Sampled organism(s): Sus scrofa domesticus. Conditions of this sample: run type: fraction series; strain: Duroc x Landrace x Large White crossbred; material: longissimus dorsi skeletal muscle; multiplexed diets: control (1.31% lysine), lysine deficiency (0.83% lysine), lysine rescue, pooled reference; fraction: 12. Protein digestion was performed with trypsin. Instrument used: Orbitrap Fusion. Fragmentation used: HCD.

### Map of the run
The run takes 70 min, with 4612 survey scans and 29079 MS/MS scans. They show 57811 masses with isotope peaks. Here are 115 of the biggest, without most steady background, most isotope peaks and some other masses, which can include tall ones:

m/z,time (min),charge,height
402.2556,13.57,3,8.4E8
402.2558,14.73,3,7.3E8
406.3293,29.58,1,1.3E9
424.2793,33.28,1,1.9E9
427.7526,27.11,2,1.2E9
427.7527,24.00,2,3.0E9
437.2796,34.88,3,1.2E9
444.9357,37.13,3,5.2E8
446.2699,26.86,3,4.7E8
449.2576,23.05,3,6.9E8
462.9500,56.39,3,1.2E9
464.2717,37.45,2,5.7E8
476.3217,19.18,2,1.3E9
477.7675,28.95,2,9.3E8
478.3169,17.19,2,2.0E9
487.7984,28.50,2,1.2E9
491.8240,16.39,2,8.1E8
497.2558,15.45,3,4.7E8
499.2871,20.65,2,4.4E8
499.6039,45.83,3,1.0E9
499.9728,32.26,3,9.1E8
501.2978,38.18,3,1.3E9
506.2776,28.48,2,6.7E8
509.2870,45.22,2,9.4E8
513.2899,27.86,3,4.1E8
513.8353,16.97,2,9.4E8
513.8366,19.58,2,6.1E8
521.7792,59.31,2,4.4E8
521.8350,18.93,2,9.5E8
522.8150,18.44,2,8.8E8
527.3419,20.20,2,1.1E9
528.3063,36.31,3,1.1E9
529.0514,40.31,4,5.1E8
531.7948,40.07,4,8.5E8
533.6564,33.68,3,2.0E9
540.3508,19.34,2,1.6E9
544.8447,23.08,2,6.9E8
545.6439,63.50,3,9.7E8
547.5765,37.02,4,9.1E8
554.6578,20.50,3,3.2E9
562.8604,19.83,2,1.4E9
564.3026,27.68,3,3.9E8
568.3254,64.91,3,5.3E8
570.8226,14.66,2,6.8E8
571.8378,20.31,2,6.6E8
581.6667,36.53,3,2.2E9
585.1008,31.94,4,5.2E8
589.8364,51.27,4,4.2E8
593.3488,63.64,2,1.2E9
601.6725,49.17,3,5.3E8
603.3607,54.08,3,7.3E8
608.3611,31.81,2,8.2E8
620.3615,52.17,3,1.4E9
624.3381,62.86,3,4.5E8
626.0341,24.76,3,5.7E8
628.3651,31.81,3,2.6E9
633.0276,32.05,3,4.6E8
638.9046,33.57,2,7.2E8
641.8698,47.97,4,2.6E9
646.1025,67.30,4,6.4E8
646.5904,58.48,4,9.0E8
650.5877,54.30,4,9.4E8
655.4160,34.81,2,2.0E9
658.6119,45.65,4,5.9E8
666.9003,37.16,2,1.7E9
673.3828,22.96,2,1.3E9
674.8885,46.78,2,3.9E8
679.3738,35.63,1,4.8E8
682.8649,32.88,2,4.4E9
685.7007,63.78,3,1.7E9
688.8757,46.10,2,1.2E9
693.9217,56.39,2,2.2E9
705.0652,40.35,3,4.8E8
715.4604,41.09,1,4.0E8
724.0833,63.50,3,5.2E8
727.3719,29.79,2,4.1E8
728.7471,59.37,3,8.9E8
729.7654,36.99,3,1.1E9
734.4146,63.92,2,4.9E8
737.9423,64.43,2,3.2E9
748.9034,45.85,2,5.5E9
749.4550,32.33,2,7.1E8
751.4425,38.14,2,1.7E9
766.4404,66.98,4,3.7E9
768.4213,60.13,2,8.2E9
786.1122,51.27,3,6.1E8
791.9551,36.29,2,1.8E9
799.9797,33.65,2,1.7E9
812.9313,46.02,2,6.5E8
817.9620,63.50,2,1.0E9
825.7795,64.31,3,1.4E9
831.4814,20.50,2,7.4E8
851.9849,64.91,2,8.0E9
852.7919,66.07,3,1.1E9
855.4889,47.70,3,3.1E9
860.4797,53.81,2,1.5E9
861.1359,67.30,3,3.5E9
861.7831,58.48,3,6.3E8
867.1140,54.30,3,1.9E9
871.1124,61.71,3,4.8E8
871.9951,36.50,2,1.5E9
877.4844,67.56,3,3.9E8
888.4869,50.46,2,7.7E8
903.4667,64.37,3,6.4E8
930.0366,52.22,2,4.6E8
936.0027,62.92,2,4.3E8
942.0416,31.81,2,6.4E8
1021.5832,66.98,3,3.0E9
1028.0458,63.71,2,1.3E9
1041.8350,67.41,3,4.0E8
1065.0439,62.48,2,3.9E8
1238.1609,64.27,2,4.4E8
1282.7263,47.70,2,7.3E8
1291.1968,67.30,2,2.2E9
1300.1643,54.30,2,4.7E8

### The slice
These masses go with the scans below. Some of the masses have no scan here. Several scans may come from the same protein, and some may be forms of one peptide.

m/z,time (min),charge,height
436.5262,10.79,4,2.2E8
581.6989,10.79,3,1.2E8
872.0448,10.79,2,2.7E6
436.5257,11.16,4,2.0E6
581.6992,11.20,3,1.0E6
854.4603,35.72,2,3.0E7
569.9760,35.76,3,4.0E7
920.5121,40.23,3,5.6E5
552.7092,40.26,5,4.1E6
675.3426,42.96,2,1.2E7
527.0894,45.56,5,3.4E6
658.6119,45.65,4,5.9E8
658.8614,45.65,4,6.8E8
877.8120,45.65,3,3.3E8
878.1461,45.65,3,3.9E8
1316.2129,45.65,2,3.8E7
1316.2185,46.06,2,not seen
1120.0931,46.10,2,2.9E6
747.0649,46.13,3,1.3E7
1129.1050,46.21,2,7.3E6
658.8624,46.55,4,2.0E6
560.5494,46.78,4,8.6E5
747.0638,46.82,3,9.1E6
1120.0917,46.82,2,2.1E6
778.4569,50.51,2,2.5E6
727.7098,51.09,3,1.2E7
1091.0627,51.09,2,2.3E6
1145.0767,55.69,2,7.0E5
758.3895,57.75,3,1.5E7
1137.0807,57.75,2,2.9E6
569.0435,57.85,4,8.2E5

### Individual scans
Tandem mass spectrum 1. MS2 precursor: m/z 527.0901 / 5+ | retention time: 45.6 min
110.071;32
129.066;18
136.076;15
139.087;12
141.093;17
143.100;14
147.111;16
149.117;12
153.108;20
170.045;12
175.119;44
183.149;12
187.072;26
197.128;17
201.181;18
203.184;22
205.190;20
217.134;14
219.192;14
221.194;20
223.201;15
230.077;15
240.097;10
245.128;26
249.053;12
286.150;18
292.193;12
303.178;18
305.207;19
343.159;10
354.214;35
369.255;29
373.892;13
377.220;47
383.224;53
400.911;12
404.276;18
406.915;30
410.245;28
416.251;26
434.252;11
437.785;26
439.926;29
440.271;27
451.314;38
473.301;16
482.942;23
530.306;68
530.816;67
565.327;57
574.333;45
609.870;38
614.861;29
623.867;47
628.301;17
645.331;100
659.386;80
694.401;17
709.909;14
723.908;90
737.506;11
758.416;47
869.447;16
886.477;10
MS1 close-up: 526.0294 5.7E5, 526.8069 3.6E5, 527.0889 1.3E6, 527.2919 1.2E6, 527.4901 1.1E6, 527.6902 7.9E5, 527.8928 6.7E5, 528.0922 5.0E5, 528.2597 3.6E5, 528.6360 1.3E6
Fragment matches:
645.33	y5
723.91	b8++
659.39	b7++
530.31	y4
530.82	b4++
565.33	b5-H2O++
383.22	b5+++
623.87	b6++
758.42	y6
574.33	b5++
175.12	y1
354.21	b4+++
110.07	immonium H
369.26	b1++
439.93	b7+++
614.86	b6-H2O++
416.25	b6+++
187.07	internal AD
437.79	b2++
482.94	b8+++
303.18	y2
286.15	y2-NH3
628.30	y5-NH3
473.30	b3++
869.45	y7-NH3
230.08	internal DN
292.19	b2+++
737.51	b1
886.48	y7
343.16	internal IDN
Peptide: [iTRAQ8plex]-K[iTRAQ8plex]HADSVAELGEQIDNLQR, 99%
From: Myosin-1 (MYH1, Q9TV61) (or a close relative)

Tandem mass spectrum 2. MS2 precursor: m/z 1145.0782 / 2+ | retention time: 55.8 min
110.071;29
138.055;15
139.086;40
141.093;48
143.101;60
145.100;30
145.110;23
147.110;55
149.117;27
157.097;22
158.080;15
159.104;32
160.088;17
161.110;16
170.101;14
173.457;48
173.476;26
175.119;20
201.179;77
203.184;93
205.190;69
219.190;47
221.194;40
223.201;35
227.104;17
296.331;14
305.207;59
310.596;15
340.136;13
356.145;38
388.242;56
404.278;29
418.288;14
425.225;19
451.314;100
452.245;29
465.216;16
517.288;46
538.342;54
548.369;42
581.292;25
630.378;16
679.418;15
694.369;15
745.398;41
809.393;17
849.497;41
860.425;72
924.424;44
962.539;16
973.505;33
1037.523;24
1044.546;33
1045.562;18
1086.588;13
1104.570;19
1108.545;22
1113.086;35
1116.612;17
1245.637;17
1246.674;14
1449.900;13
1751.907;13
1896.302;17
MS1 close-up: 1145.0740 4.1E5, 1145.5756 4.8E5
Fragment matches:
451.31	y1
860.43	b5-CH4SO
538.34	y2
517.29	b2-CH4SO
924.42	b5
745.40	b4-CH4SO
849.50	y5
1044.55	b7-CH4SO
973.51	b6-CH4SO
452.25	b1
581.29	b2
1037.52	b6
1108.55	b7
809.39	b4
962.54	y6-H2O
630.38	b3-CH4SO
694.37	b3
Peptide: [iTRAQ8plex]-M[Oxidation]EIDDLASNME[Dehydrated]TVSK[iTRAQ8plex], 65% / [iTRAQ8plex]-M[Oxidation]EIDDLASNMET[Dehydrated]VSK[iTRAQ8plex], 20% / something unlisted, 15%
Too few site-determining ions to place the modification firmly.
From: Myosin-1 (MYH1, Q9TV61) (or a close relative)

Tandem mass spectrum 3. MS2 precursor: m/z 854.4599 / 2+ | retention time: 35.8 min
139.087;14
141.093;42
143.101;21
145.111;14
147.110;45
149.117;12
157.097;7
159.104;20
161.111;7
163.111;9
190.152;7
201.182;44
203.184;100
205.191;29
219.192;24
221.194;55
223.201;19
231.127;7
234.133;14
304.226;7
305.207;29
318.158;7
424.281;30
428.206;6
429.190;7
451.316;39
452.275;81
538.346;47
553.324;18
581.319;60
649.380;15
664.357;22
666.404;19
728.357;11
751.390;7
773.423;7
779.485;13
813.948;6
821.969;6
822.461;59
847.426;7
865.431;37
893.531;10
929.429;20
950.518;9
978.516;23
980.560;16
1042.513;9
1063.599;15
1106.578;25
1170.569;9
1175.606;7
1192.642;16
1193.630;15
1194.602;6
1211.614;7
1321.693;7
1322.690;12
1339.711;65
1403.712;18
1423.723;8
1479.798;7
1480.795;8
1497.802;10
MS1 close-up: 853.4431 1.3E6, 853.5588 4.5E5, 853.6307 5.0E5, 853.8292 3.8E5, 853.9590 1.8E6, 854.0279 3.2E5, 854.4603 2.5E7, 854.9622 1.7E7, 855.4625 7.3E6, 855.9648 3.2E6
Fragment matches:
452.28	b1
581.32	b2
822.46	parent-CH4SO++
538.35	y2
451.32	y1
865.43	b5-CH4SO
424.28	a1
1106.58	b7-CH4SO
978.52	b6-CH4SO
664.36	b3-CH4SO
929.43	b5
666.40	y3
553.32	a2
1192.64	y8-CH4SO
980.56	y6
1063.60	y7-CH4SO
649.38	y3-NH3
779.49	y4
728.36	b3
893.53	y5
1042.51	b6
1170.57	b7
751.39	b4-CH4SO
Peptide: [iTRAQ8plex]-FEM[Oxidation]SNLQSK[iTRAQ8plex], 99%
From: Myosin-1 (MYH1, Q9TV61) (or a close relative)

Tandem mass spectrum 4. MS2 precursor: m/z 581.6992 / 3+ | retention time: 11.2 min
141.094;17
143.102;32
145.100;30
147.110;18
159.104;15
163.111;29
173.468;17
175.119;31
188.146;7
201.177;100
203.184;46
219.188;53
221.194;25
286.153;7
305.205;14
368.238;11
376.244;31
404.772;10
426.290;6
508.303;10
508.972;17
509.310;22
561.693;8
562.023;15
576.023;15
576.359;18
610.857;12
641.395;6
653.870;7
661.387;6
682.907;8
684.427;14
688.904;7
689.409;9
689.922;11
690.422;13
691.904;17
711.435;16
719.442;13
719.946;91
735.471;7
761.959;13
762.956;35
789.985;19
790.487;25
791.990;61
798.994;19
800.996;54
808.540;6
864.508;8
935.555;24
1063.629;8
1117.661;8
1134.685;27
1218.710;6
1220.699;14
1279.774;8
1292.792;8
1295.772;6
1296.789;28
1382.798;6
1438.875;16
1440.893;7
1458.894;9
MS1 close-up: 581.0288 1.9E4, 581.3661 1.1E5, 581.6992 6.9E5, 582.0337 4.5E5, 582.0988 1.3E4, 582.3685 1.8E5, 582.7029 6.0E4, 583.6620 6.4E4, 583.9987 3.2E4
Fragment matches:
175.12	y1
376.24	b1
935.56	y5
576.36	parent-NH3+++ iso1
576.02	parent-NH3+++
684.43	y6++
368.24	y3++
404.77	b2++
864.51	y4
286.15	y2-NH3
735.47	y3
1440.89	b5
808.54	b2
Peptide: [iTRAQ8plex]-AK[iTRAQ8plex]AEK[iTRAQ8plex]QR, 90%
From: Myosin-1 (MYH1, Q9TV61) (or a close relative)

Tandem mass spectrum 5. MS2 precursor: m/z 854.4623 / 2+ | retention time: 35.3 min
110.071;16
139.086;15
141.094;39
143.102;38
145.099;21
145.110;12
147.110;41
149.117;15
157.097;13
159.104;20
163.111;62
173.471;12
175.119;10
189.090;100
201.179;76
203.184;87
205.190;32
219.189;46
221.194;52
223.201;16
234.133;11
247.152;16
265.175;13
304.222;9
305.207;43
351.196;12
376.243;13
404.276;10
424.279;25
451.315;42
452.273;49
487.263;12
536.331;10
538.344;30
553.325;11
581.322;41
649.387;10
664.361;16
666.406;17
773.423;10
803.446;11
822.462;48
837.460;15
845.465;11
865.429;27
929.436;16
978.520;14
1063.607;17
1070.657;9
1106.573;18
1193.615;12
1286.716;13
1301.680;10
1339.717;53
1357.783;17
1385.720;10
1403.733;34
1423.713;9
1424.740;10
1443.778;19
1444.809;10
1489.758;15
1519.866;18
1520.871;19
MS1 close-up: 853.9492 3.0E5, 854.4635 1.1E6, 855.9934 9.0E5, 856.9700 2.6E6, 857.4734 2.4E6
Same precursor as scan 3 and at about the same time. Shared peaks include scan 3's b1, b2, b5, y1, y2 and y3.
Fragment matches:
452.27	b1
822.46	parent-CH4SO++
451.32	y1
581.32	b2
538.34	y2
865.43	b5-CH4SO
424.28	a1
1106.57	b7-CH4SO
666.41	y3
929.44	b5
664.36	b3-CH4SO
978.52	b6-CH4SO
845.47	parent-H2O++
553.33	a2
649.39	y3-NH3
Peptide: [iTRAQ8plex]-FEM[Oxidation]SNLQSK[iTRAQ8plex], 99%
From: Myosin-1 (MYH1, Q9TV61) (or a close relative)

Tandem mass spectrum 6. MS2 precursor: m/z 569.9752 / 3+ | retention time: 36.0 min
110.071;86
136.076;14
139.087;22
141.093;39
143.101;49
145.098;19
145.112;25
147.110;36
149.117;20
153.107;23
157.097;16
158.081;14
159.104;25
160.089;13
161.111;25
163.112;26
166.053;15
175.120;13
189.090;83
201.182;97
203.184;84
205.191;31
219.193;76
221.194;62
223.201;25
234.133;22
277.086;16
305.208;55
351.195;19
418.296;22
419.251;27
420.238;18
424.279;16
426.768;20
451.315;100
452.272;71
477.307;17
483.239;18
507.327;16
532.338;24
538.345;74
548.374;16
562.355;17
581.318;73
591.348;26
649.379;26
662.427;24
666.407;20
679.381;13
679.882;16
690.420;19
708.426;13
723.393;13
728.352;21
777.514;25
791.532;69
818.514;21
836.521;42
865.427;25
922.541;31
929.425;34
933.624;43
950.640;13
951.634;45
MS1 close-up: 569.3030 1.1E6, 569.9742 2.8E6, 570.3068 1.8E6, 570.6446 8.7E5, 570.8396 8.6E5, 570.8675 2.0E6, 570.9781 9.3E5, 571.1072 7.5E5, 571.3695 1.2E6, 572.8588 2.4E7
The same neutral mass as scan 3, in a different charge state and at about the same time. The peaks in common include that scan's b2, b3, b5, y1, y2 and y3.
Fragment matches:
451.32	y1
538.35	y2
581.32	b2
305.21	cleaved tag
929.43	b5
649.38	y3-NH3
865.43	b5-CH4SO
728.35	b3
666.41	y3
424.28	a1
Peptide: [iTRAQ8plex]-FEM[Oxidation]SNLQSK[iTRAQ8plex], 99%
From: Myosin-1 (MYH1, Q9TV61) (or a close relative)

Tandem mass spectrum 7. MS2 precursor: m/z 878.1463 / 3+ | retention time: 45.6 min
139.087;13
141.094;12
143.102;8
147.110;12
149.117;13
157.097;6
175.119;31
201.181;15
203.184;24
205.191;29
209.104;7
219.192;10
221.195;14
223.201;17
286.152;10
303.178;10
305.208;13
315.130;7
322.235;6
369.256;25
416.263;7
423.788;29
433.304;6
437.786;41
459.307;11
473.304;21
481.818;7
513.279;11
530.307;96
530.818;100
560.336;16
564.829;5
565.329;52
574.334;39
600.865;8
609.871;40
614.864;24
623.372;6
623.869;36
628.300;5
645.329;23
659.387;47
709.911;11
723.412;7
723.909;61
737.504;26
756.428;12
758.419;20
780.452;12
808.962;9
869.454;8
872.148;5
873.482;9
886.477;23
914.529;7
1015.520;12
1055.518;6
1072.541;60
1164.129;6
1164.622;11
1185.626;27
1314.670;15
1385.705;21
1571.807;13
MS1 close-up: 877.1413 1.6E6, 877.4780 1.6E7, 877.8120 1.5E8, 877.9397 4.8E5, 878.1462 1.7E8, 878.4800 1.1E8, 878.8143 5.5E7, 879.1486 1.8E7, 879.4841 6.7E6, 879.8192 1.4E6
Fragment matches:
530.82	b4++
530.31	y4
723.91	b8++
1072.54	y9
565.33	b5-H2O++
659.39	b7++
437.79	b2++
574.33	b5++
623.87	b6++
175.12	y1
1185.63	y10
737.50	b1
369.26	b1++
614.86	b6-H2O++
886.48	y7
645.33	y5
473.30	b3++
1385.71	y12
758.42	y6
1314.67	y11
1571.81	y14
1015.52	y8
780.45	b9++
513.28	y4-NH3
286.15	y2-NH3
303.18	y2
808.96	b10++
873.48	b11++
869.45	y7-NH3
416.26	y3
315.13	internal GEQ
209.10	internal HA
1055.52	y9-NH3
628.30	y5-NH3
872.15	parent-NH3+++
Peptide: [iTRAQ8plex]-K[iTRAQ8plex]HADSVAELGEQIDNLQR isolated at M+1, 99%
From: Myosin-1 (MYH1, Q9TV61) (or a close relative)

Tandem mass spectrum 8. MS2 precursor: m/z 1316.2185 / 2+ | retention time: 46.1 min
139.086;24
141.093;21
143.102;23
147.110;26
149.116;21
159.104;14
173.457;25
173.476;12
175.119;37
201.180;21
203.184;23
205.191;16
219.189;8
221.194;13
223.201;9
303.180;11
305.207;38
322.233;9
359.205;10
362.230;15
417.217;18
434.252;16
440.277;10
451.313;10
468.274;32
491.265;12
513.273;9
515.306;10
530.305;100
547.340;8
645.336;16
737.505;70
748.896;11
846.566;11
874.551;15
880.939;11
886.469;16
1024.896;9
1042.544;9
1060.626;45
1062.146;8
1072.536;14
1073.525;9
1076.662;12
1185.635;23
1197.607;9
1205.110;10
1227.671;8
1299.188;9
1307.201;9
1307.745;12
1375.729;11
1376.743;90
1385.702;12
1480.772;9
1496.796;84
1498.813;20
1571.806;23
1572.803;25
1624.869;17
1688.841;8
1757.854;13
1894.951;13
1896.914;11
The same neutral mass as scan 1, in a different charge state and at about the same time. The peaks in common include that scan's b1, y1, y2, y4, y5 and y7.
Fragment matches:
530.31	y4
737.51	b1
1060.63	b4
175.12	y1
1572.80	y14 iso1
1571.81	y14
1185.64	y10
886.47	y7
645.34	y5
1072.54	y9
1757.85	y16
1894.95	y17
1385.70	y12
846.57	a2
303.18	y2
1307.20	parent-H2O++
513.27	y4-NH3
Peptide: [iTRAQ8plex]-K[iTRAQ8plex]HADSVAELGEQIDNLQR, 99%
From: Myosin-1 (MYH1, Q9TV61) (or a close relative)

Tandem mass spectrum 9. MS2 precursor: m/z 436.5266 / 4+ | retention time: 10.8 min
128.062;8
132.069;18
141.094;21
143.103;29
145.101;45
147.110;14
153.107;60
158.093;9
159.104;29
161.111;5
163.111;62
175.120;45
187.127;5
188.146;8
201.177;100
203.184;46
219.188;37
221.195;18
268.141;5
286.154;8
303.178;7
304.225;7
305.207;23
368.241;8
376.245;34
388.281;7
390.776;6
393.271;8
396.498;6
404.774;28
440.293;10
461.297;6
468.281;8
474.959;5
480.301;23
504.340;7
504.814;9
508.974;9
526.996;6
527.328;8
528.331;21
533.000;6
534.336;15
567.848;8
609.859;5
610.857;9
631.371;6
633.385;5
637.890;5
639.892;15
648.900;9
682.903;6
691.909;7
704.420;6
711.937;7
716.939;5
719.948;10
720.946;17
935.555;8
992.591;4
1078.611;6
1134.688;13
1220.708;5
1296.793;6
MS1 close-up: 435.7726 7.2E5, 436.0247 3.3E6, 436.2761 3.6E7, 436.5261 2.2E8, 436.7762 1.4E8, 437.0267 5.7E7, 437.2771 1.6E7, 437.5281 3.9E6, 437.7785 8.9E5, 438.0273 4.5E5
The same neutral mass as scan 4, in a different charge state and at about the same time. Shared peaks include that scan's b1, b2++, y1, y3++ and y5.
Fragment matches:
175.12	y1
376.25	b1
404.77	b2++
440.29	b3++
504.81	b4++
158.09	y1-NH3
468.28	y5++
286.15	y2-NH3
935.56	y5
368.24	y3++
303.18	y2
Peptide: [iTRAQ8plex]-AK[iTRAQ8plex]AEK[iTRAQ8plex]QR, 99%
From: Myosin-1 (MYH1, Q9TV61) (or a close relative)

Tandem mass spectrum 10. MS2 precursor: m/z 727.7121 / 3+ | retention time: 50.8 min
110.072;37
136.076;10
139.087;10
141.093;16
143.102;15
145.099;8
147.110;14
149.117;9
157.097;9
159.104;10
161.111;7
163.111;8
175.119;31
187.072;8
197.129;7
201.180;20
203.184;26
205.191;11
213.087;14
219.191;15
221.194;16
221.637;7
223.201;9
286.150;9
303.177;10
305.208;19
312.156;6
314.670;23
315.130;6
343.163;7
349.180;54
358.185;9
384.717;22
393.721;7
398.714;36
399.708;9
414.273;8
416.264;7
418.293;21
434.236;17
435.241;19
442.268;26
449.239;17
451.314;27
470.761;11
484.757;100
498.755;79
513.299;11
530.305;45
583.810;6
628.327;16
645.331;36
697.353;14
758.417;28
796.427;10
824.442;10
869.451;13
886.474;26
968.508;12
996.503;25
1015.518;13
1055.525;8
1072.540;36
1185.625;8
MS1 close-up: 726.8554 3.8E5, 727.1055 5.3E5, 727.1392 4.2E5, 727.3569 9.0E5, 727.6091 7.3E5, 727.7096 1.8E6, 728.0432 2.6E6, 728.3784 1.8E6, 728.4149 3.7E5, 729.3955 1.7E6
Relative to scan 1, this peptide measures about 450.30 Da lighter. Recurring here: that scan's y1, y2, y4, y5, y6 and y7. Moved by the same mass, divided by the ion's charge: scan 1's b5++ to 349.18 (b4++ here), b6++ to 398.71 (b5++ here), b7++ to 434.24 (b6++ here), b8++ to 498.76 (b7++ here).
Fragment matches:
498.76	b7++
349.18	b4++
530.31	y4
110.07	immonium H
645.33	y5
1072.54	y9
398.71	b5++
175.12	y1
758.42	y6
442.27	b1
886.47	y7
996.50	b7
314.67	b3++
434.24	b6++
628.33	b3
697.35	b4
1015.52	y8
869.45	y7-NH3
968.51	a7
513.30	b2
303.18	y2
796.43	b5
286.15	y2-NH3
1185.63	y10
1055.53	y9-NH3
187.07	internal AD
414.27	a1
221.64	b1++
416.26	y3
343.16	internal IDN
583.81	b9++
315.13	internal GEQ
Peptide: [iTRAQ8plex]-HADS[Dehydrated]VAELGEQIDNLQR, 85% / something unlisted, 15%
From: Myosin-1 (MYH1, Q9TV61) (or a close relative)

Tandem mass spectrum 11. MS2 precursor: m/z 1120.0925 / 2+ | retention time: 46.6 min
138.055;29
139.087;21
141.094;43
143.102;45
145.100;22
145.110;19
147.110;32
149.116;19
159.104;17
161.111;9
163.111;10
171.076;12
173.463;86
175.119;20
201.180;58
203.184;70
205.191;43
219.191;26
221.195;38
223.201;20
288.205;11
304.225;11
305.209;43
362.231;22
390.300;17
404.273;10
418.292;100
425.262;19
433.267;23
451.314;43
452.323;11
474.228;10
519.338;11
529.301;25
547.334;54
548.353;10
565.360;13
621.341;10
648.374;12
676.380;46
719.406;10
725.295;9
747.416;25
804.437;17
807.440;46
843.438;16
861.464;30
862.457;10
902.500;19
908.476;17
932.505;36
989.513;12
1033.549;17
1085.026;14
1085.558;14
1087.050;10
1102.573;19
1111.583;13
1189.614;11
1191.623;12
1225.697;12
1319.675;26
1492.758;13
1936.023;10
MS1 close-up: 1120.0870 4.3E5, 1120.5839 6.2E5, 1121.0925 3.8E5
Fragment matches:
418.29	b1
547.33	b2
676.38	b3
807.44	y4
451.31	y1
932.51	b7
861.46	b6
1319.68	b11
747.42	b4
1102.57	b9-H2O
902.50	y5-H2O
1033.55	b8
804.44	b5
390.30	a1
843.44	b6-H2O
565.36	y2
1111.58	parent-NH3++
1492.76	y12
1191.62	b10
648.37	a3
1189.61	y8-NH3
519.34	a2
Peptide: [iTRAQ8plex]-LEEAGGATSAQIE[Dehydrated]MNK[iTRAQ8plex], 85% / something unlisted, 15%
From: Myosin-1 (MYH1, Q9TV61) (or a close relative)

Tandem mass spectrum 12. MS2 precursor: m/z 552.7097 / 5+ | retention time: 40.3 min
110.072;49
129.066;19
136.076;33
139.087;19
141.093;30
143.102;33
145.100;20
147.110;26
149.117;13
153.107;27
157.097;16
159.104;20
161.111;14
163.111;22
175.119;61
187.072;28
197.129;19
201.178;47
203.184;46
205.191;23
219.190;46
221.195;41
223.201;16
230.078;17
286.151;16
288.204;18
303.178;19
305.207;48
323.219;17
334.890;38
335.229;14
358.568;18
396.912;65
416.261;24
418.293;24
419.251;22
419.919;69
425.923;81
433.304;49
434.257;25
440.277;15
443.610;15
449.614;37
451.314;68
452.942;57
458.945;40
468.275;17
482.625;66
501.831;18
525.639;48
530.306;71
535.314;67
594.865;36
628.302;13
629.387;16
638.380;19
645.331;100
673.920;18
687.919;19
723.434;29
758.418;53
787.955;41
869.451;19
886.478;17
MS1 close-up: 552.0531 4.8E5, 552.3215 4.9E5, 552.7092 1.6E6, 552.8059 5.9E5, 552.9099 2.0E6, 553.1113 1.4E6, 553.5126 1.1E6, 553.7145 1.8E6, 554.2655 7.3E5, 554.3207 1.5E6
Against scan 8, this peptide measures about 128.09 Da heavier. Shared peaks include scan 8's y1, y2, y4, y5 and y7.
Fragment matches:
645.33	y5
425.92	b6+++
530.31	y4
482.63	b8+++
396.91	b5+++
175.12	y1
758.42	y6
433.30	b1
110.07	immonium H
525.64	b9+++
787.96	b9++
458.95	b7+++
334.89	b3+++
594.87	b5++
723.43	b8++
187.07	internal AD
416.26	y3
303.18	y2
638.38	b6++
687.92	b7++
869.45	y7-NH3
501.83	b3++
358.57	b4+++
230.08	internal DN
886.48	y7
286.15	y2-NH3
629.39	b6-H2O++
628.30	y5-NH3
Peptide: [iTRAQ8plex]-KK[iTRAQ8plex]HADSVAELGEQIDNLQR, 55% / K[iTRAQ8plex]K[iTRAQ8plex]HADSVAELGEQIDNLQR, 45%
Too few site-determining ions to place the modification firmly.
From: Myosin-1 (MYH1, Q9TV61) (or a close relative)

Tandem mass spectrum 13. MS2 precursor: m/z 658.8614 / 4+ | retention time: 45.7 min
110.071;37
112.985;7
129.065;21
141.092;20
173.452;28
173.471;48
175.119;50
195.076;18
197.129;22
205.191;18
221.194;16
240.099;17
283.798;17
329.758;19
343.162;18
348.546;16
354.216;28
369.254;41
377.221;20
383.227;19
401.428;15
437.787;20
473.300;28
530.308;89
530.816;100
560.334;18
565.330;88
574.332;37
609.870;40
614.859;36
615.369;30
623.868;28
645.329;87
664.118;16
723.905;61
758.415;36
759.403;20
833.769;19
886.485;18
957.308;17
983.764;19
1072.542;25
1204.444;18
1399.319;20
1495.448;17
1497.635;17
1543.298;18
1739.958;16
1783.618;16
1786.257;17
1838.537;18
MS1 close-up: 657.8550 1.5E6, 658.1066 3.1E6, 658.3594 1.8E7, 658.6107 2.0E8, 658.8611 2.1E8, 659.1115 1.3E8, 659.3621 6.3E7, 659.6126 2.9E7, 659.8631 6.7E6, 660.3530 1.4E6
Fragment matches:
530.82	b4++
530.31	y4
565.33	b5-H2O++
645.33	y5
723.91	b8++
175.12	y1
369.25	b1++
574.33	b5++
110.07	immonium H
758.42	y6
614.86	b6-H2O++
615.37	b6-NH3++
473.30	b3++
354.22	b4+++
623.87	b6++
1072.54	y9
437.79	b2++
383.23	b5+++
886.49	y7
343.16	internal IDN
Peptide: [iTRAQ8plex]-K[iTRAQ8plex]HADSVAELGEQIDNLQR isolated at M+1, 99%
From: Myosin-1 (MYH1, Q9TV61) (or a close relative)

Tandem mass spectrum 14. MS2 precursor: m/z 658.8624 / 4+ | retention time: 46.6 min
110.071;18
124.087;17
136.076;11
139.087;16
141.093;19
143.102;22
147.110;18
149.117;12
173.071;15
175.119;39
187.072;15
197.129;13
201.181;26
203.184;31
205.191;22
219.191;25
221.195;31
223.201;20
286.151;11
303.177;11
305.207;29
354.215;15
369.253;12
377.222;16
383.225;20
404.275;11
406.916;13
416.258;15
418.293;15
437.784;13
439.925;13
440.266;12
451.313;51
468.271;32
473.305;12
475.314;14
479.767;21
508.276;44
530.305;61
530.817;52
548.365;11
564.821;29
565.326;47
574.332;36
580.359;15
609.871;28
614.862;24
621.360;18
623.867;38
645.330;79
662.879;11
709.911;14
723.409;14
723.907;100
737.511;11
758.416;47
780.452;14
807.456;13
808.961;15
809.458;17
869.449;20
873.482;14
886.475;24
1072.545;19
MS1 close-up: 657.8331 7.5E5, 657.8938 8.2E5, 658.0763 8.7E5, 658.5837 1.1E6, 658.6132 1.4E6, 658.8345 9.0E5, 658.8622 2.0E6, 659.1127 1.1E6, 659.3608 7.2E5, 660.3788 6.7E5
Fragment matches:
723.91	b8++
645.33	y5
530.31	y4
530.82	b4++
565.33	b5-H2O++
758.42	y6
175.12	y1
623.87	b6++
574.33	b5++
886.48	y7
614.86	b6-H2O++
383.23	b5+++
869.45	y7-NH3
1072.55	y9
110.07	immonium H
809.46	b10++ iso1
808.96	b10++
354.22	b4+++
416.26	y3
187.07	internal AD
873.48	b11++
780.45	b9++
437.78	b2++
439.93	b7+++
369.25	b1++
473.31	b3++
737.51	b1
303.18	y2
286.15	y2-NH3
Peptide: [iTRAQ8plex]-K[iTRAQ8plex]HADSVAELGEQIDNLQR isolated at M+1, 99%
From: Myosin-1 (MYH1, Q9TV61) (or a close relative)

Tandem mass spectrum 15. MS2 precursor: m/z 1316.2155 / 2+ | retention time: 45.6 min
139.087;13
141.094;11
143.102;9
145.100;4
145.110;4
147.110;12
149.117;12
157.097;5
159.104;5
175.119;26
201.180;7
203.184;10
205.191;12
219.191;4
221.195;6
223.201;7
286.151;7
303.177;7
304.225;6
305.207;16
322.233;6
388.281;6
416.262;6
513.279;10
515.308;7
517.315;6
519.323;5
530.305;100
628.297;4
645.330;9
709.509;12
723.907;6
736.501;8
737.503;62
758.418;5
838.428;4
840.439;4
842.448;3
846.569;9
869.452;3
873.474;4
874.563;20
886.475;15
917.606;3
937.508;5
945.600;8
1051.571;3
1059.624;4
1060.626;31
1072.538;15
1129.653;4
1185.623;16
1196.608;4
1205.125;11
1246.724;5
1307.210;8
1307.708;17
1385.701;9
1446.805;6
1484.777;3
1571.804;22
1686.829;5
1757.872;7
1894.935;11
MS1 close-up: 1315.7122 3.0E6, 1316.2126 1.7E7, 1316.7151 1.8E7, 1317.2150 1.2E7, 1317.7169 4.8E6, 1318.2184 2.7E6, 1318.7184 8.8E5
Same neutral mass as scan 1, at another charge and at about the same time. The peaks in common include that scan's b1, y1, y2, y4, y5, y6 and y7.
Fragment matches:
530.31	y4
737.50	b1
1060.63	b4
175.12	y1
1571.80	y14
874.56	b2
1307.71	parent-NH3++
1185.62	y10
1072.54	y9
886.48	y7
709.51	a1
1894.94	y17
513.28	y4-NH3
645.33	y5
1385.70	y12
846.57	a2
945.60	b3
1307.21	parent-H2O++
286.15	y2-NH3
1757.87	y16
303.18	y2
416.26	y3
1446.81	b8
758.42	y6
937.51	b12++
1246.72	b6
1686.83	y15
628.30	y5-NH3
1129.65	b5-H2O
873.47	b11++
1484.78	y13
1051.57	b14++
917.61	a3
869.45	y7-NH3
Peptide: [iTRAQ8plex]-K[iTRAQ8plex]HADSVAELGEQIDNLQR, 99%
From: Myosin-1 (MYH1, Q9TV61) (or a close relative)

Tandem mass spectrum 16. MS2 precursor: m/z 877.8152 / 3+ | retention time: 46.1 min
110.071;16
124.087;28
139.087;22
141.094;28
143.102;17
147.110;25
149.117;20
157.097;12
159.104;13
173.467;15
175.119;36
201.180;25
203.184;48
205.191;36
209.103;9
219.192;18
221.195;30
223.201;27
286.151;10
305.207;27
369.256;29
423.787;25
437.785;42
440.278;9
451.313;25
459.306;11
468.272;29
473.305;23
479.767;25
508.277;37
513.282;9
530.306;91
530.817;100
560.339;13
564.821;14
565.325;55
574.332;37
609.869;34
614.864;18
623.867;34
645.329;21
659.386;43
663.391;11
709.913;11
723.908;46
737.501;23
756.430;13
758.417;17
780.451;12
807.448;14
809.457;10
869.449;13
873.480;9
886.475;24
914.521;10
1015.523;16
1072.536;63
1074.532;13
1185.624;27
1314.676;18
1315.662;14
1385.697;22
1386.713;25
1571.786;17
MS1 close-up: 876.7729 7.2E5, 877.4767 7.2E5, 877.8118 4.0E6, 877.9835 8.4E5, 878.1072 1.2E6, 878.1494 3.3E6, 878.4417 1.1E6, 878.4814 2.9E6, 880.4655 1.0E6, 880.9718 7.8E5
The same neutral mass as scan 8, at another charge and at about the same time. Shared peaks include scan 8's y1, y4, y5, y7, y9, y10, y12 and y14.
Fragment matches:
530.82	b4++
530.31	y4
1072.54	y9
565.33	b5-H2O++
723.91	b8++
659.39	b7++
437.79	b2++
574.33	b5++
175.12	y1
623.87	b6++
369.26	b1++
1185.62	y10
886.48	y7
473.31	b3++
737.50	b1
1385.70	y12
645.33	y5
614.86	b6-H2O++
1314.68	y11
758.42	y6
1571.79	y14
1015.52	y8
110.07	immonium H
869.45	y7-NH3
780.45	b9++
286.15	y2-NH3
513.28	y4-NH3
209.10	internal HA
873.48	b11++
Peptide: [iTRAQ8plex]-K[iTRAQ8plex]HADSVAELGEQIDNLQR, 99%
From: Myosin-1 (MYH1, Q9TV61) (or a close relative)

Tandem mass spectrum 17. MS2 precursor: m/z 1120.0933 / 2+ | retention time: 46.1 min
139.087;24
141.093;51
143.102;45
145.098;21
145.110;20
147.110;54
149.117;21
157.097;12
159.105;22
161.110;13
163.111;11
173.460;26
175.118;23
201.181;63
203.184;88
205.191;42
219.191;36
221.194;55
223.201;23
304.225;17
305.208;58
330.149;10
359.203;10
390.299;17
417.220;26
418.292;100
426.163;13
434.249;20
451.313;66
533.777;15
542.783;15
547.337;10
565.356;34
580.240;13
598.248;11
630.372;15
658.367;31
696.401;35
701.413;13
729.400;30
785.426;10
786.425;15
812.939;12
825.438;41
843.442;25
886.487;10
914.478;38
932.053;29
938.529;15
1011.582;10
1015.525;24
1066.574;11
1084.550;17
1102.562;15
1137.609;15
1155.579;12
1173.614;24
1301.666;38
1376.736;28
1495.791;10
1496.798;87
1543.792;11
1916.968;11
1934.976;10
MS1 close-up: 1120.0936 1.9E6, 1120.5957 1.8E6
The same precursor as scan 11. A modification may sit on another residue here, which would move the fragments between the two sites. Shared peaks include that scan's b1, b2, y1 and y2.
Fragment matches:
418.29	b1
451.31	y1
305.21	cleaved tag
825.44	y4
914.48	b7
1301.67	b11
696.40	y3
565.36	y2
658.37	b3
729.40	b4
843.44	b6
1173.61	b10
1015.53	b8
1084.55	b9-H2O
390.30	a1
786.43	b5
1102.56	b9
630.37	a3
1137.61	y7
938.53	y5
701.41	a4
1155.58	b10-H2O
1543.79	b13
1066.57	y6
547.34	b2
886.49	a7
Peptide: [iTRAQ8plex]-LEE[Dehydrated]AGGATSAQIEMNK[iTRAQ8plex], 85% / something unlisted, 15%
From: Myosin-1 (MYH1, Q9TV61) (or a close relative)

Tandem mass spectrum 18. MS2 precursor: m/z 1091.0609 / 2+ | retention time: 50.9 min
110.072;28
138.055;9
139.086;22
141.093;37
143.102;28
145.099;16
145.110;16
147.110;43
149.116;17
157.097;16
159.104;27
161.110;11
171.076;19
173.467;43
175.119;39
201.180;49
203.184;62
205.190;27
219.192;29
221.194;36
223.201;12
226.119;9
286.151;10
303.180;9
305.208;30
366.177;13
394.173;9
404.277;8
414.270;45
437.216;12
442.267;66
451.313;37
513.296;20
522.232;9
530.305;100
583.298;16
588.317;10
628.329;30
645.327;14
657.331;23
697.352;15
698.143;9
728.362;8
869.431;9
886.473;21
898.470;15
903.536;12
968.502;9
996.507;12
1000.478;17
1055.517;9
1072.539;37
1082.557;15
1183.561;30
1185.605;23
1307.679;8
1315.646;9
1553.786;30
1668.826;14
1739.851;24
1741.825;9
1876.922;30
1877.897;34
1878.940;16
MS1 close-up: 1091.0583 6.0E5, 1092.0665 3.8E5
The same neutral mass as scan 10, at another charge and at about the same time. A modification may sit on another residue here, which would move the fragments between the two sites. Recurring here: scan 10's b7, y1, y2, y4, y5, y7, y9 and y10.
Fragment matches:
530.31	y4
442.27	b1
414.27	a1
175.12	y1
1072.54	y9
1553.79	y14
628.33	b3
110.07	immonium H
1739.85	y16
1185.61	y10
886.47	y7
1878.94	b15
697.35	b4-H2O
1082.56	parent-NH3++
1668.83	y15
645.33	y5
996.51	b7
286.15	y2-NH3
968.50	a7
1055.52	y9-NH3
303.18	y2
869.43	y7-NH3
Peptide: [iTRAQ8plex]-HADSVAE[Dehydrated]LGEQIDNLQR, 55% / [iTRAQ8plex]-HADS[Dehydrated]VAELGEQIDNLQR, 30% / something unlisted, 15%
Too few site-determining ions to place the modification firmly.
From: Myosin-1 (MYH1, Q9TV61) (or a close relative)

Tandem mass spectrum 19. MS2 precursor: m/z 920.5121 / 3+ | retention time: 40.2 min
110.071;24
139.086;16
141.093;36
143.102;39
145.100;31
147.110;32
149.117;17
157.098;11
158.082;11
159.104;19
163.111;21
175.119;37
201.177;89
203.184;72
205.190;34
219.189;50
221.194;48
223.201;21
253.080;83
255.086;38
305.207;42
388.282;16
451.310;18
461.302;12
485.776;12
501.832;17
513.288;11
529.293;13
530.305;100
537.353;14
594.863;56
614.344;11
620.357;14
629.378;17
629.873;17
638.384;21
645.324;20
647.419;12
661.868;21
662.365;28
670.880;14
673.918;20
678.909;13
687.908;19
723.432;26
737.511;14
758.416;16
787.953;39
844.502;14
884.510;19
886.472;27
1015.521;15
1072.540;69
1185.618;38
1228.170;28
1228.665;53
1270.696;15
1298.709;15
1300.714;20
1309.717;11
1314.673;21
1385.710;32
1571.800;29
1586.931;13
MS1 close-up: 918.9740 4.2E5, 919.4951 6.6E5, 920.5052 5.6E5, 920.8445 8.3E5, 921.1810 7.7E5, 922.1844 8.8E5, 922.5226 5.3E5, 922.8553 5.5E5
Relative to scan 16, this peptide measures about 128.09 Da heavier. The peaks in common include scan 16's y6, y7, y8, y9, y10, y11, y12 and y14. Shifted by that mass, divided by the ion's charge: scan 16's b2++ to 501.83 (b3++ here), b3++ to 537.35 (b4++ here), b4++ to 594.86 (b5++ here), b5++ to 638.38 (b6++ here), b6++ to 687.91 (b7++ here).
Fragment matches:
530.31	y4
1072.54	y9
594.86	b5++
787.95	b9++
1185.62	y10
175.12	y1
1385.71	y12
1571.80	y14
886.47	y7
723.43	b8++
110.07	immonium H
1314.67	y11
638.38	b6++
645.32	y5
687.91	b7++
501.83	b3++
629.87	b6-NH3++
629.38	b6-H2O++
758.42	y6
1015.52	y8
844.50	b10++
537.35	b4++
678.91	b7-H2O++
Peptide: [iTRAQ8plex]-KK[iTRAQ8plex]HADSVAELGEQIDNLQR, 85% / K[iTRAQ8plex]K[iTRAQ8plex]HADSVAELGEQIDNLQR, 15%
Too few site-determining ions to place the modification firmly.
From: Myosin-1 (MYH1, Q9TV61) (or a close relative)

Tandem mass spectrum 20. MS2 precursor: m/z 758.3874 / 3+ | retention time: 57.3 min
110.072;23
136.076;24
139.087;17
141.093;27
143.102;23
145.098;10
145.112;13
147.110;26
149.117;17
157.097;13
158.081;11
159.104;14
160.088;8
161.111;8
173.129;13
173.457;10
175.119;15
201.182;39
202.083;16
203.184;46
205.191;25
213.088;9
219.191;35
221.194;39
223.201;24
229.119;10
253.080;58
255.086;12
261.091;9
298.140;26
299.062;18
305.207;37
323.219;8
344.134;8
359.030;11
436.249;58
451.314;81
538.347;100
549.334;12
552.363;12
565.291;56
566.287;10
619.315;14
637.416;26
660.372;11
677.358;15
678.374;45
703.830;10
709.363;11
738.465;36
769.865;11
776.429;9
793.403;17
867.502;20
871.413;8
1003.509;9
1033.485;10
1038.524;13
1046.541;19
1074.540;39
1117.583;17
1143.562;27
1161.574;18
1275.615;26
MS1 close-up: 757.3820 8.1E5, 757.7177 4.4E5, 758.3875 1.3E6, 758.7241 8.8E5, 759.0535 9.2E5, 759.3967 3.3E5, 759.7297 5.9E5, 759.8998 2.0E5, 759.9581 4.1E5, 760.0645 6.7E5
Fragment matches:
538.35	y2
451.31	y1
436.25	b1
565.29	b2
678.37	b3
1074.54	b7
738.47	y4
1143.56	b8-H2O
1275.62	b9
637.42	y3
867.50	y5
1046.54	a7
1161.57	b8
793.40	b4
660.37	b3-H2O
1003.51	b6
Peptide: [iTRAQ8plex]-MEIDD[Dehydrated]LASNMETVSK[iTRAQ8plex], 85% / something unlisted, 15%
From: Myosin-1 (MYH1, Q9TV61) (or a close relative)

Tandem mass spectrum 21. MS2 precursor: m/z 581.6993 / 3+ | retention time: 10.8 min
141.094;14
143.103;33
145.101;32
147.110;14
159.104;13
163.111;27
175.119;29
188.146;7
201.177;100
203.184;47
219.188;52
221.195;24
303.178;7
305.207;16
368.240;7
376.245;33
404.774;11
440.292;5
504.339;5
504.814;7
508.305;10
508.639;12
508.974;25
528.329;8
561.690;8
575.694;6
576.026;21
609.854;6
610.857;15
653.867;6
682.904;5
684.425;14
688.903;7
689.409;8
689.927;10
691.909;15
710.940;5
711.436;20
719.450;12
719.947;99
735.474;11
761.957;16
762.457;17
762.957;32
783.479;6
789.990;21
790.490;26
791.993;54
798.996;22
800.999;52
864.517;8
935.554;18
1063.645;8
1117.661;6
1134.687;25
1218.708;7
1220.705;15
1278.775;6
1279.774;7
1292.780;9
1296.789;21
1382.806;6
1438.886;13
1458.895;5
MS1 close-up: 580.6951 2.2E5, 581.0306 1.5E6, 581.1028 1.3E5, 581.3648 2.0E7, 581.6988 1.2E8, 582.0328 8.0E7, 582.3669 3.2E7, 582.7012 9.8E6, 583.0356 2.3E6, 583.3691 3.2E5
Same precursor as scan 4 and at about the same time. The peaks in common include scan 4's b1, b2++, y1, y3, y3++, y4, y5 and y6++.
Fragment matches:
376.25	b1
175.12	y1
576.03	parent-NH3+++
935.55	y5
684.43	y6++
735.47	y3
404.77	b2++
864.52	y4
368.24	y3++
303.18	y2
504.81	b4++
575.69	parent-H2O+++
440.29	b3++
Peptide: [iTRAQ8plex]-AK[iTRAQ8plex]AEK[iTRAQ8plex]QR, 90%
From: Myosin-1 (MYH1, Q9TV61) (or a close relative)

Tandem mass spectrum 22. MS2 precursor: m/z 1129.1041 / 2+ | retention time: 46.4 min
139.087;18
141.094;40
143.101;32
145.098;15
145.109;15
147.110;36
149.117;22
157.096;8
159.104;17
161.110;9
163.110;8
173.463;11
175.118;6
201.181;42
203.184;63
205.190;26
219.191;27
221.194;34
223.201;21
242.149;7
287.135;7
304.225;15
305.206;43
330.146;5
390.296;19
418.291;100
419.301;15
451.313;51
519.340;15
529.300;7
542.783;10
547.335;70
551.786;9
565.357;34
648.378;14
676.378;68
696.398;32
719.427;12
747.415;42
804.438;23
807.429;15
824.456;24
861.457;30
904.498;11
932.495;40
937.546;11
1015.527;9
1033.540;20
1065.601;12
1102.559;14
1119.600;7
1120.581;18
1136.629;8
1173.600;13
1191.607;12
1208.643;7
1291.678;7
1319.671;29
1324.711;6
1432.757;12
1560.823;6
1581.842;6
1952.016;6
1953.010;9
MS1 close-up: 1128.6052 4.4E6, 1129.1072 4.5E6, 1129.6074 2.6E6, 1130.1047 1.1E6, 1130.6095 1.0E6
Relative to scan 17, the neutral mass is about 18.02 Da heavier. The peaks in common include scan 17's b1, b2, y1, y2 and y3. Shifted by that mass: scan 17's b3 to 676.38, b4 to 747.42, b5 to 804.44, b6 to 861.46, b7 to 932.50.
Fragment matches:
418.29	b1
547.34	b2
676.38	b3
451.31	y1
747.42	b4
932.50	b7
565.36	y2
696.40	y3
861.46	b6
1319.67	b11
804.44	b5
1033.54	b8
390.30	a1
1120.58	b9
519.34	a2
807.43	y4-H2O
648.38	a3
1102.56	b9-H2O
1173.60	b10-H2O
1432.76	b12
1191.61	b10
904.50	a7
1015.53	b8-H2O
1119.60	y7-H2O
242.15	internal QI
1291.68	a11
287.14	internal SAQ
Peptide: [iTRAQ8plex]-LEEAGGATSAQIEMNK[iTRAQ8plex], 99%
From: Myosin-1 (MYH1, Q9TV61) (or a close relative)

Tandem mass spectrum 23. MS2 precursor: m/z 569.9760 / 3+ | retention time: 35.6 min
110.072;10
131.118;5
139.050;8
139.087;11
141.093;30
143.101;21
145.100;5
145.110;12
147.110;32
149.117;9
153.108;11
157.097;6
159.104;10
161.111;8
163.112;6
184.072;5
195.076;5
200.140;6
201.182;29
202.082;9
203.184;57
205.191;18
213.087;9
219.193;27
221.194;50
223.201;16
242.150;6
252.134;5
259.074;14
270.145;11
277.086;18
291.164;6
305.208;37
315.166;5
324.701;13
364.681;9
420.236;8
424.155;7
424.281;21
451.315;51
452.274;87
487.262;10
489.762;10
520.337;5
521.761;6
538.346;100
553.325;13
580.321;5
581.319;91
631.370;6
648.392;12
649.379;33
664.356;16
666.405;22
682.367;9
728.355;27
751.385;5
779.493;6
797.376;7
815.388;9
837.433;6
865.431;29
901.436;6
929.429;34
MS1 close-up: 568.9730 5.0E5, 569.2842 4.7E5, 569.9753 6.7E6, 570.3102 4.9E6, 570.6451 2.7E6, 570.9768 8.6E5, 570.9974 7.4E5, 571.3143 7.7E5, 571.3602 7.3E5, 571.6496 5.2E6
Same neutral mass as scan 3, at another charge and at about the same time. Recurring here: scan 3's b1, b2, b3, b5, y1, y2, y3 and y4.
Fragment matches:
538.35	y2
581.32	b2
452.27	b1
451.32	y1
929.43	b5
649.38	y3-NH3
865.43	b5-CH4SO
728.36	b3
666.41	y3
424.28	a1
277.09	internal EM[Oxidation]
664.36	b3-CH4SO
259.07	internal EM[Oxidation]-H2O
324.70	y3-H2O++
553.33	a2
648.39	y3-H2O
202.08	internal SN
815.39	b4
797.38	b4-H2O
779.49	y4
242.15	internal LQ
901.44	a5
520.34	y2-H2O
751.39	b4-CH4SO
315.17	internal SNL
184.07	internal SN-H2O
Peptide: [iTRAQ8plex]-FEM[Oxidation]SNLQSK[iTRAQ8plex], 99%
From: Myosin-1 (MYH1, Q9TV61) (or a close relative)

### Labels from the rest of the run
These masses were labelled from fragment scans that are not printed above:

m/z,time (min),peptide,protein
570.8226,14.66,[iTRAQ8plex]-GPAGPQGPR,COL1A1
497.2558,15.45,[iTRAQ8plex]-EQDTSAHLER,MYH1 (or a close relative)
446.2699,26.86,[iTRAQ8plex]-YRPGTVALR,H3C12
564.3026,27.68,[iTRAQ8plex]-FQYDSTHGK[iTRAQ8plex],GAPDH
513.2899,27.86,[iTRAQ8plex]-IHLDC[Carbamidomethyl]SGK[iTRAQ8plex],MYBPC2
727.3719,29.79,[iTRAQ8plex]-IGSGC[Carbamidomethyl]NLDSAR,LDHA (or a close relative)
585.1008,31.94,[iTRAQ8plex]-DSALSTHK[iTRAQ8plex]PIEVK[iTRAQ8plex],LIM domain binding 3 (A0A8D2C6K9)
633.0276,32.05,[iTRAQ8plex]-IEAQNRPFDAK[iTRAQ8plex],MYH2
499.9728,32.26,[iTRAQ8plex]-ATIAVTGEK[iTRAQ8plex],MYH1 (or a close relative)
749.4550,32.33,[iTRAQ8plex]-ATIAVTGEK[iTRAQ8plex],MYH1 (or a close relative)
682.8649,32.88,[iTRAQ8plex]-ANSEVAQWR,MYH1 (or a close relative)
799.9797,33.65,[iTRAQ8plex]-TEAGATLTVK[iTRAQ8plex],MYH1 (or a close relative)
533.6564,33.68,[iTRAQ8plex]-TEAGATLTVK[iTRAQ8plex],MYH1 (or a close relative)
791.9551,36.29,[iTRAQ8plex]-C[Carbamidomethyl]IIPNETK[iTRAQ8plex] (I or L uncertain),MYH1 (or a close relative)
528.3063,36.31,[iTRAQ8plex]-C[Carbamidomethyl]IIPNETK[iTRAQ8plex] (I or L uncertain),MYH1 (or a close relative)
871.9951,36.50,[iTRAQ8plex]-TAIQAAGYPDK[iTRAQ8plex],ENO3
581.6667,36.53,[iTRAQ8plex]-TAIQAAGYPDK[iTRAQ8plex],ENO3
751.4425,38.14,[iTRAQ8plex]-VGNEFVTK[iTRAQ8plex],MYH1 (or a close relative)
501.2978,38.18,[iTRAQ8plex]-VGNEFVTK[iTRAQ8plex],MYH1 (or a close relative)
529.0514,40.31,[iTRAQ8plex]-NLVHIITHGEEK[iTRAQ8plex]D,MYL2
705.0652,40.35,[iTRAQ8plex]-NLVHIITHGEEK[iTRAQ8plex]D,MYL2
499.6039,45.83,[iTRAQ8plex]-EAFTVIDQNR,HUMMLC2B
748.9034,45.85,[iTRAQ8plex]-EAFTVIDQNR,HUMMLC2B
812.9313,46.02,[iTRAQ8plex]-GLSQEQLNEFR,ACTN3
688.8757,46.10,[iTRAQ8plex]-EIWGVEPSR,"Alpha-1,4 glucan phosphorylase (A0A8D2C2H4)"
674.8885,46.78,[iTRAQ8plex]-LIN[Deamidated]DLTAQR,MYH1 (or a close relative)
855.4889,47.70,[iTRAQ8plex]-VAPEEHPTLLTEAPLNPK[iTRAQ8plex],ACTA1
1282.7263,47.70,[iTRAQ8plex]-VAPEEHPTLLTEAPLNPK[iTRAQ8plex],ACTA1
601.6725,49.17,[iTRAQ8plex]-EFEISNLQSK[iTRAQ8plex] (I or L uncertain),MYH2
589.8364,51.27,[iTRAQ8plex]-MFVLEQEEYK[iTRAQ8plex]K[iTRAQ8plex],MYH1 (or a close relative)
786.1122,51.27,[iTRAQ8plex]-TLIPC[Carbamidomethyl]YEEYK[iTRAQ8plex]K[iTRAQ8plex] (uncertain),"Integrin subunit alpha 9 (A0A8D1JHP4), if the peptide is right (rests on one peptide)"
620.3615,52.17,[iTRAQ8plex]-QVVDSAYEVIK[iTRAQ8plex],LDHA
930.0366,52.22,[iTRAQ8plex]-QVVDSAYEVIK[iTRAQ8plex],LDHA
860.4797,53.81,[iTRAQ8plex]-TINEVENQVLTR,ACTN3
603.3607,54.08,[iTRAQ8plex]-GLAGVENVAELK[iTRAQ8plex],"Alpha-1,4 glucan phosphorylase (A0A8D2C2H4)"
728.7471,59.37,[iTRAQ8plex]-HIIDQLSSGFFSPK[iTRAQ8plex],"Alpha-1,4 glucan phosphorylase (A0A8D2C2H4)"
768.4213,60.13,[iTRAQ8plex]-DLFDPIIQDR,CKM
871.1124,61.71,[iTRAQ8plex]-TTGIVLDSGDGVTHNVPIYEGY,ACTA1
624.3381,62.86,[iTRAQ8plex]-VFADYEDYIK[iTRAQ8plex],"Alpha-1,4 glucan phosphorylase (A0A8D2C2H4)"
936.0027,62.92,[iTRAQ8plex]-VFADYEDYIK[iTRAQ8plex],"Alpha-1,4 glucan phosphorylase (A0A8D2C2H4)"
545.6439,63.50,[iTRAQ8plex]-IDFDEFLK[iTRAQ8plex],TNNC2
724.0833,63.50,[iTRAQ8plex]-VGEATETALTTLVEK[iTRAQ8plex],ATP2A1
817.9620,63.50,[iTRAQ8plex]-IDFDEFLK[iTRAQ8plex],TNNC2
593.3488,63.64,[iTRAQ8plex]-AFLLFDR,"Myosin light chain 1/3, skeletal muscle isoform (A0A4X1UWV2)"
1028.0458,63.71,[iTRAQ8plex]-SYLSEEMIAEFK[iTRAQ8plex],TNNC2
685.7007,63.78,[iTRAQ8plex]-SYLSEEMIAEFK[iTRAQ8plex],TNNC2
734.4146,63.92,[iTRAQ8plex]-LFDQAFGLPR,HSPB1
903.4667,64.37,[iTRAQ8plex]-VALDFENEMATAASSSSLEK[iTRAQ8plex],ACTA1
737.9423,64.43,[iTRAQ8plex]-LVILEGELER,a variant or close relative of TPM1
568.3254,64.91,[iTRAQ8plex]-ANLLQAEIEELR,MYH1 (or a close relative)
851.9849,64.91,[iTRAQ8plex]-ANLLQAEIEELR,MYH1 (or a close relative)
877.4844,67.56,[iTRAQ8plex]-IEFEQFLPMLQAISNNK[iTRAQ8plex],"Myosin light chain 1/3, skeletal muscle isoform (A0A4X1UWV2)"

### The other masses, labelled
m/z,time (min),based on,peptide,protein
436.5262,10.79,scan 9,[iTRAQ8plex]-AK[iTRAQ8plex]AEK[iTRAQ8plex]QR,MYH1 (or a close relative)
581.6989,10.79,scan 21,[iTRAQ8plex]-AK[iTRAQ8plex]AEK[iTRAQ8plex]QR,MYH1 (or a close relative)
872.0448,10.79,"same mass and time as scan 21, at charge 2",[iTRAQ8plex]-AK[iTRAQ8plex]AEK[iTRAQ8plex]QR,MYH1 (or a close relative)
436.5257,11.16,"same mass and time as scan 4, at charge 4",[iTRAQ8plex]-AK[iTRAQ8plex]AEK[iTRAQ8plex]QR,MYH1 (or a close relative)
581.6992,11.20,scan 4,[iTRAQ8plex]-AK[iTRAQ8plex]AEK[iTRAQ8plex]QR,MYH1 (or a close relative)
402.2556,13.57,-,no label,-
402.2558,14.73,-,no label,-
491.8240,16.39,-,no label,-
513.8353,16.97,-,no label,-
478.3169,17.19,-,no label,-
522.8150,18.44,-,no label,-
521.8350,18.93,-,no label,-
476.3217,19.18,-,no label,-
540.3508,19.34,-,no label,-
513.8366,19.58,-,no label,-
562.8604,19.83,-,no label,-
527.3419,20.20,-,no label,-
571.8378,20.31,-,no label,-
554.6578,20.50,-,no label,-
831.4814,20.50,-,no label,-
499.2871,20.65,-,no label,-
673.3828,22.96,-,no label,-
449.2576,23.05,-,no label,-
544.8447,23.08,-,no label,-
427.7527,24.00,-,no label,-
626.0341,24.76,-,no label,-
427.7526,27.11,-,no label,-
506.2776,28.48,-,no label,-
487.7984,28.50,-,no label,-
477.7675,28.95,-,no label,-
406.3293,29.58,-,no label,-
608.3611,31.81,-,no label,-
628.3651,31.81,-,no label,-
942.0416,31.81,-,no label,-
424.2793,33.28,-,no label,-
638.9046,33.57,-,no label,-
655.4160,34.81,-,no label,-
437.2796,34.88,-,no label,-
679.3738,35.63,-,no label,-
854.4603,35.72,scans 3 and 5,[iTRAQ8plex]-FEM[Oxidation]SNLQSK[iTRAQ8plex],MYH1 (or a close relative)
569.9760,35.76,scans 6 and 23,[iTRAQ8plex]-FEM[Oxidation]SNLQSK[iTRAQ8plex],MYH1 (or a close relative)
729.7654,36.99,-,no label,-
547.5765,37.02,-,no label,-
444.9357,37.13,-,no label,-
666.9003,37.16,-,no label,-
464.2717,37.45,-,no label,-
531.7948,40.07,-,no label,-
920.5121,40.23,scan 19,[iTRAQ8plex]-KK[iTRAQ8plex]HADSVAELGEQIDNLQR (site uncertain),MYH1 (or a close relative)
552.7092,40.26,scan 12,[iTRAQ8plex]-KK[iTRAQ8plex]HADSVAELGEQIDNLQR (site uncertain),MYH1 (or a close relative)
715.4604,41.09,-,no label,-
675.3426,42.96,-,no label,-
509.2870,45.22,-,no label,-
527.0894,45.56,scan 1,[iTRAQ8plex]-K[iTRAQ8plex]HADSVAELGEQIDNLQR,MYH1 (or a close relative)
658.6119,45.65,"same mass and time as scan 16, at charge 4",[iTRAQ8plex]-K[iTRAQ8plex]HADSVAELGEQIDNLQR,MYH1 (or a close relative)
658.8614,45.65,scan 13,[iTRAQ8plex]-K[iTRAQ8plex]HADSVAELGEQIDNLQR isolated at M+1,MYH1 (or a close relative)
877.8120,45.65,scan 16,[iTRAQ8plex]-K[iTRAQ8plex]HADSVAELGEQIDNLQR,MYH1 (or a close relative)
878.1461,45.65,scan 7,[iTRAQ8plex]-K[iTRAQ8plex]HADSVAELGEQIDNLQR isolated at M+1,MYH1 (or a close relative)
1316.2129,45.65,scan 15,[iTRAQ8plex]-K[iTRAQ8plex]HADSVAELGEQIDNLQR,MYH1 (or a close relative)
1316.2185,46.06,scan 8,[iTRAQ8plex]-K[iTRAQ8plex]HADSVAELGEQIDNLQR,MYH1 (or a close relative)
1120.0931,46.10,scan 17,[iTRAQ8plex]-LEE[Dehydrated]AGGATSAQIEMNK[iTRAQ8plex],MYH1 (or a close relative)
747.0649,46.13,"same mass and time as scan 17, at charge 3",[iTRAQ8plex]-LEE[Dehydrated]AGGATSAQIEMNK[iTRAQ8plex],MYH1 (or a close relative)
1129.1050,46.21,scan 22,[iTRAQ8plex]-LEEAGGATSAQIEMNK[iTRAQ8plex],MYH1 (or a close relative)
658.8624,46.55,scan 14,[iTRAQ8plex]-K[iTRAQ8plex]HADSVAELGEQIDNLQR isolated at M+1,MYH1 (or a close relative)
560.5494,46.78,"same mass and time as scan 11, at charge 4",[iTRAQ8plex]-LEEAGGATSAQIE[Dehydrated]MNK[iTRAQ8plex],MYH1 (or a close relative)
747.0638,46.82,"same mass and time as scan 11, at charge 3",[iTRAQ8plex]-LEEAGGATSAQIE[Dehydrated]MNK[iTRAQ8plex],MYH1 (or a close relative)
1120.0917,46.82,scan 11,[iTRAQ8plex]-LEEAGGATSAQIE[Dehydrated]MNK[iTRAQ8plex],MYH1 (or a close relative)
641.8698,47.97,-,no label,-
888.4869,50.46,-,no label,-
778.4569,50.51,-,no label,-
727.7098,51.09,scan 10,[iTRAQ8plex]-HADS[Dehydrated]VAELGEQIDNLQR,MYH1 (or a close relative)
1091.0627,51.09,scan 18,[iTRAQ8plex]-HADSVAE[Dehydrated]LGEQIDNLQR (site uncertain),MYH1 (or a close relative)
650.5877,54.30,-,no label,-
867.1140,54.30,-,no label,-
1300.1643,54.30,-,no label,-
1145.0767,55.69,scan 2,[iTRAQ8plex]-M[Oxidation]EIDDLASNME[Dehydrated]TVSK[iTRAQ8plex] (site uncertain),MYH1 (or a close relative)
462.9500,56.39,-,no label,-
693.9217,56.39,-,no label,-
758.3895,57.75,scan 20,[iTRAQ8plex]-MEIDD[Dehydrated]LASNMETVSK[iTRAQ8plex],MYH1 (or a close relative)
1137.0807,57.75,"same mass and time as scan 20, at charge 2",[iTRAQ8plex]-MEIDD[Dehydrated]LASNMETVSK[iTRAQ8plex],MYH1 (or a close relative)
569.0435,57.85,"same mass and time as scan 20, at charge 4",[iTRAQ8plex]-MEIDD[Dehydrated]LASNMETVSK[iTRAQ8plex],MYH1 (or a close relative)
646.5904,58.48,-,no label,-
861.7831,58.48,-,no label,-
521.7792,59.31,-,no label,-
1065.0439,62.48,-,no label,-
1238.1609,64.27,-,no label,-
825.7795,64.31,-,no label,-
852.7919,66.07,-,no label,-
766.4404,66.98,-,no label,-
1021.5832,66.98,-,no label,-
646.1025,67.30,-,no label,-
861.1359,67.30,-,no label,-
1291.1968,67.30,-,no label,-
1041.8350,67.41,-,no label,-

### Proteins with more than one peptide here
- Scans 1, 2, 3, 4, 5, 6, 7, 8, 9, 10, 11, 12, 13, 14, 15, 16, 17, 18, 19, 20, 21, 22 and 23: 7 peptides of Myosin-1 (MYH1, Q9TV61). These scans cover residues 1089-1097, 1134-1140, 1154-1169, 1198-1216 and 1230-1244 of its 1939 residues. Each could also come from a close relative.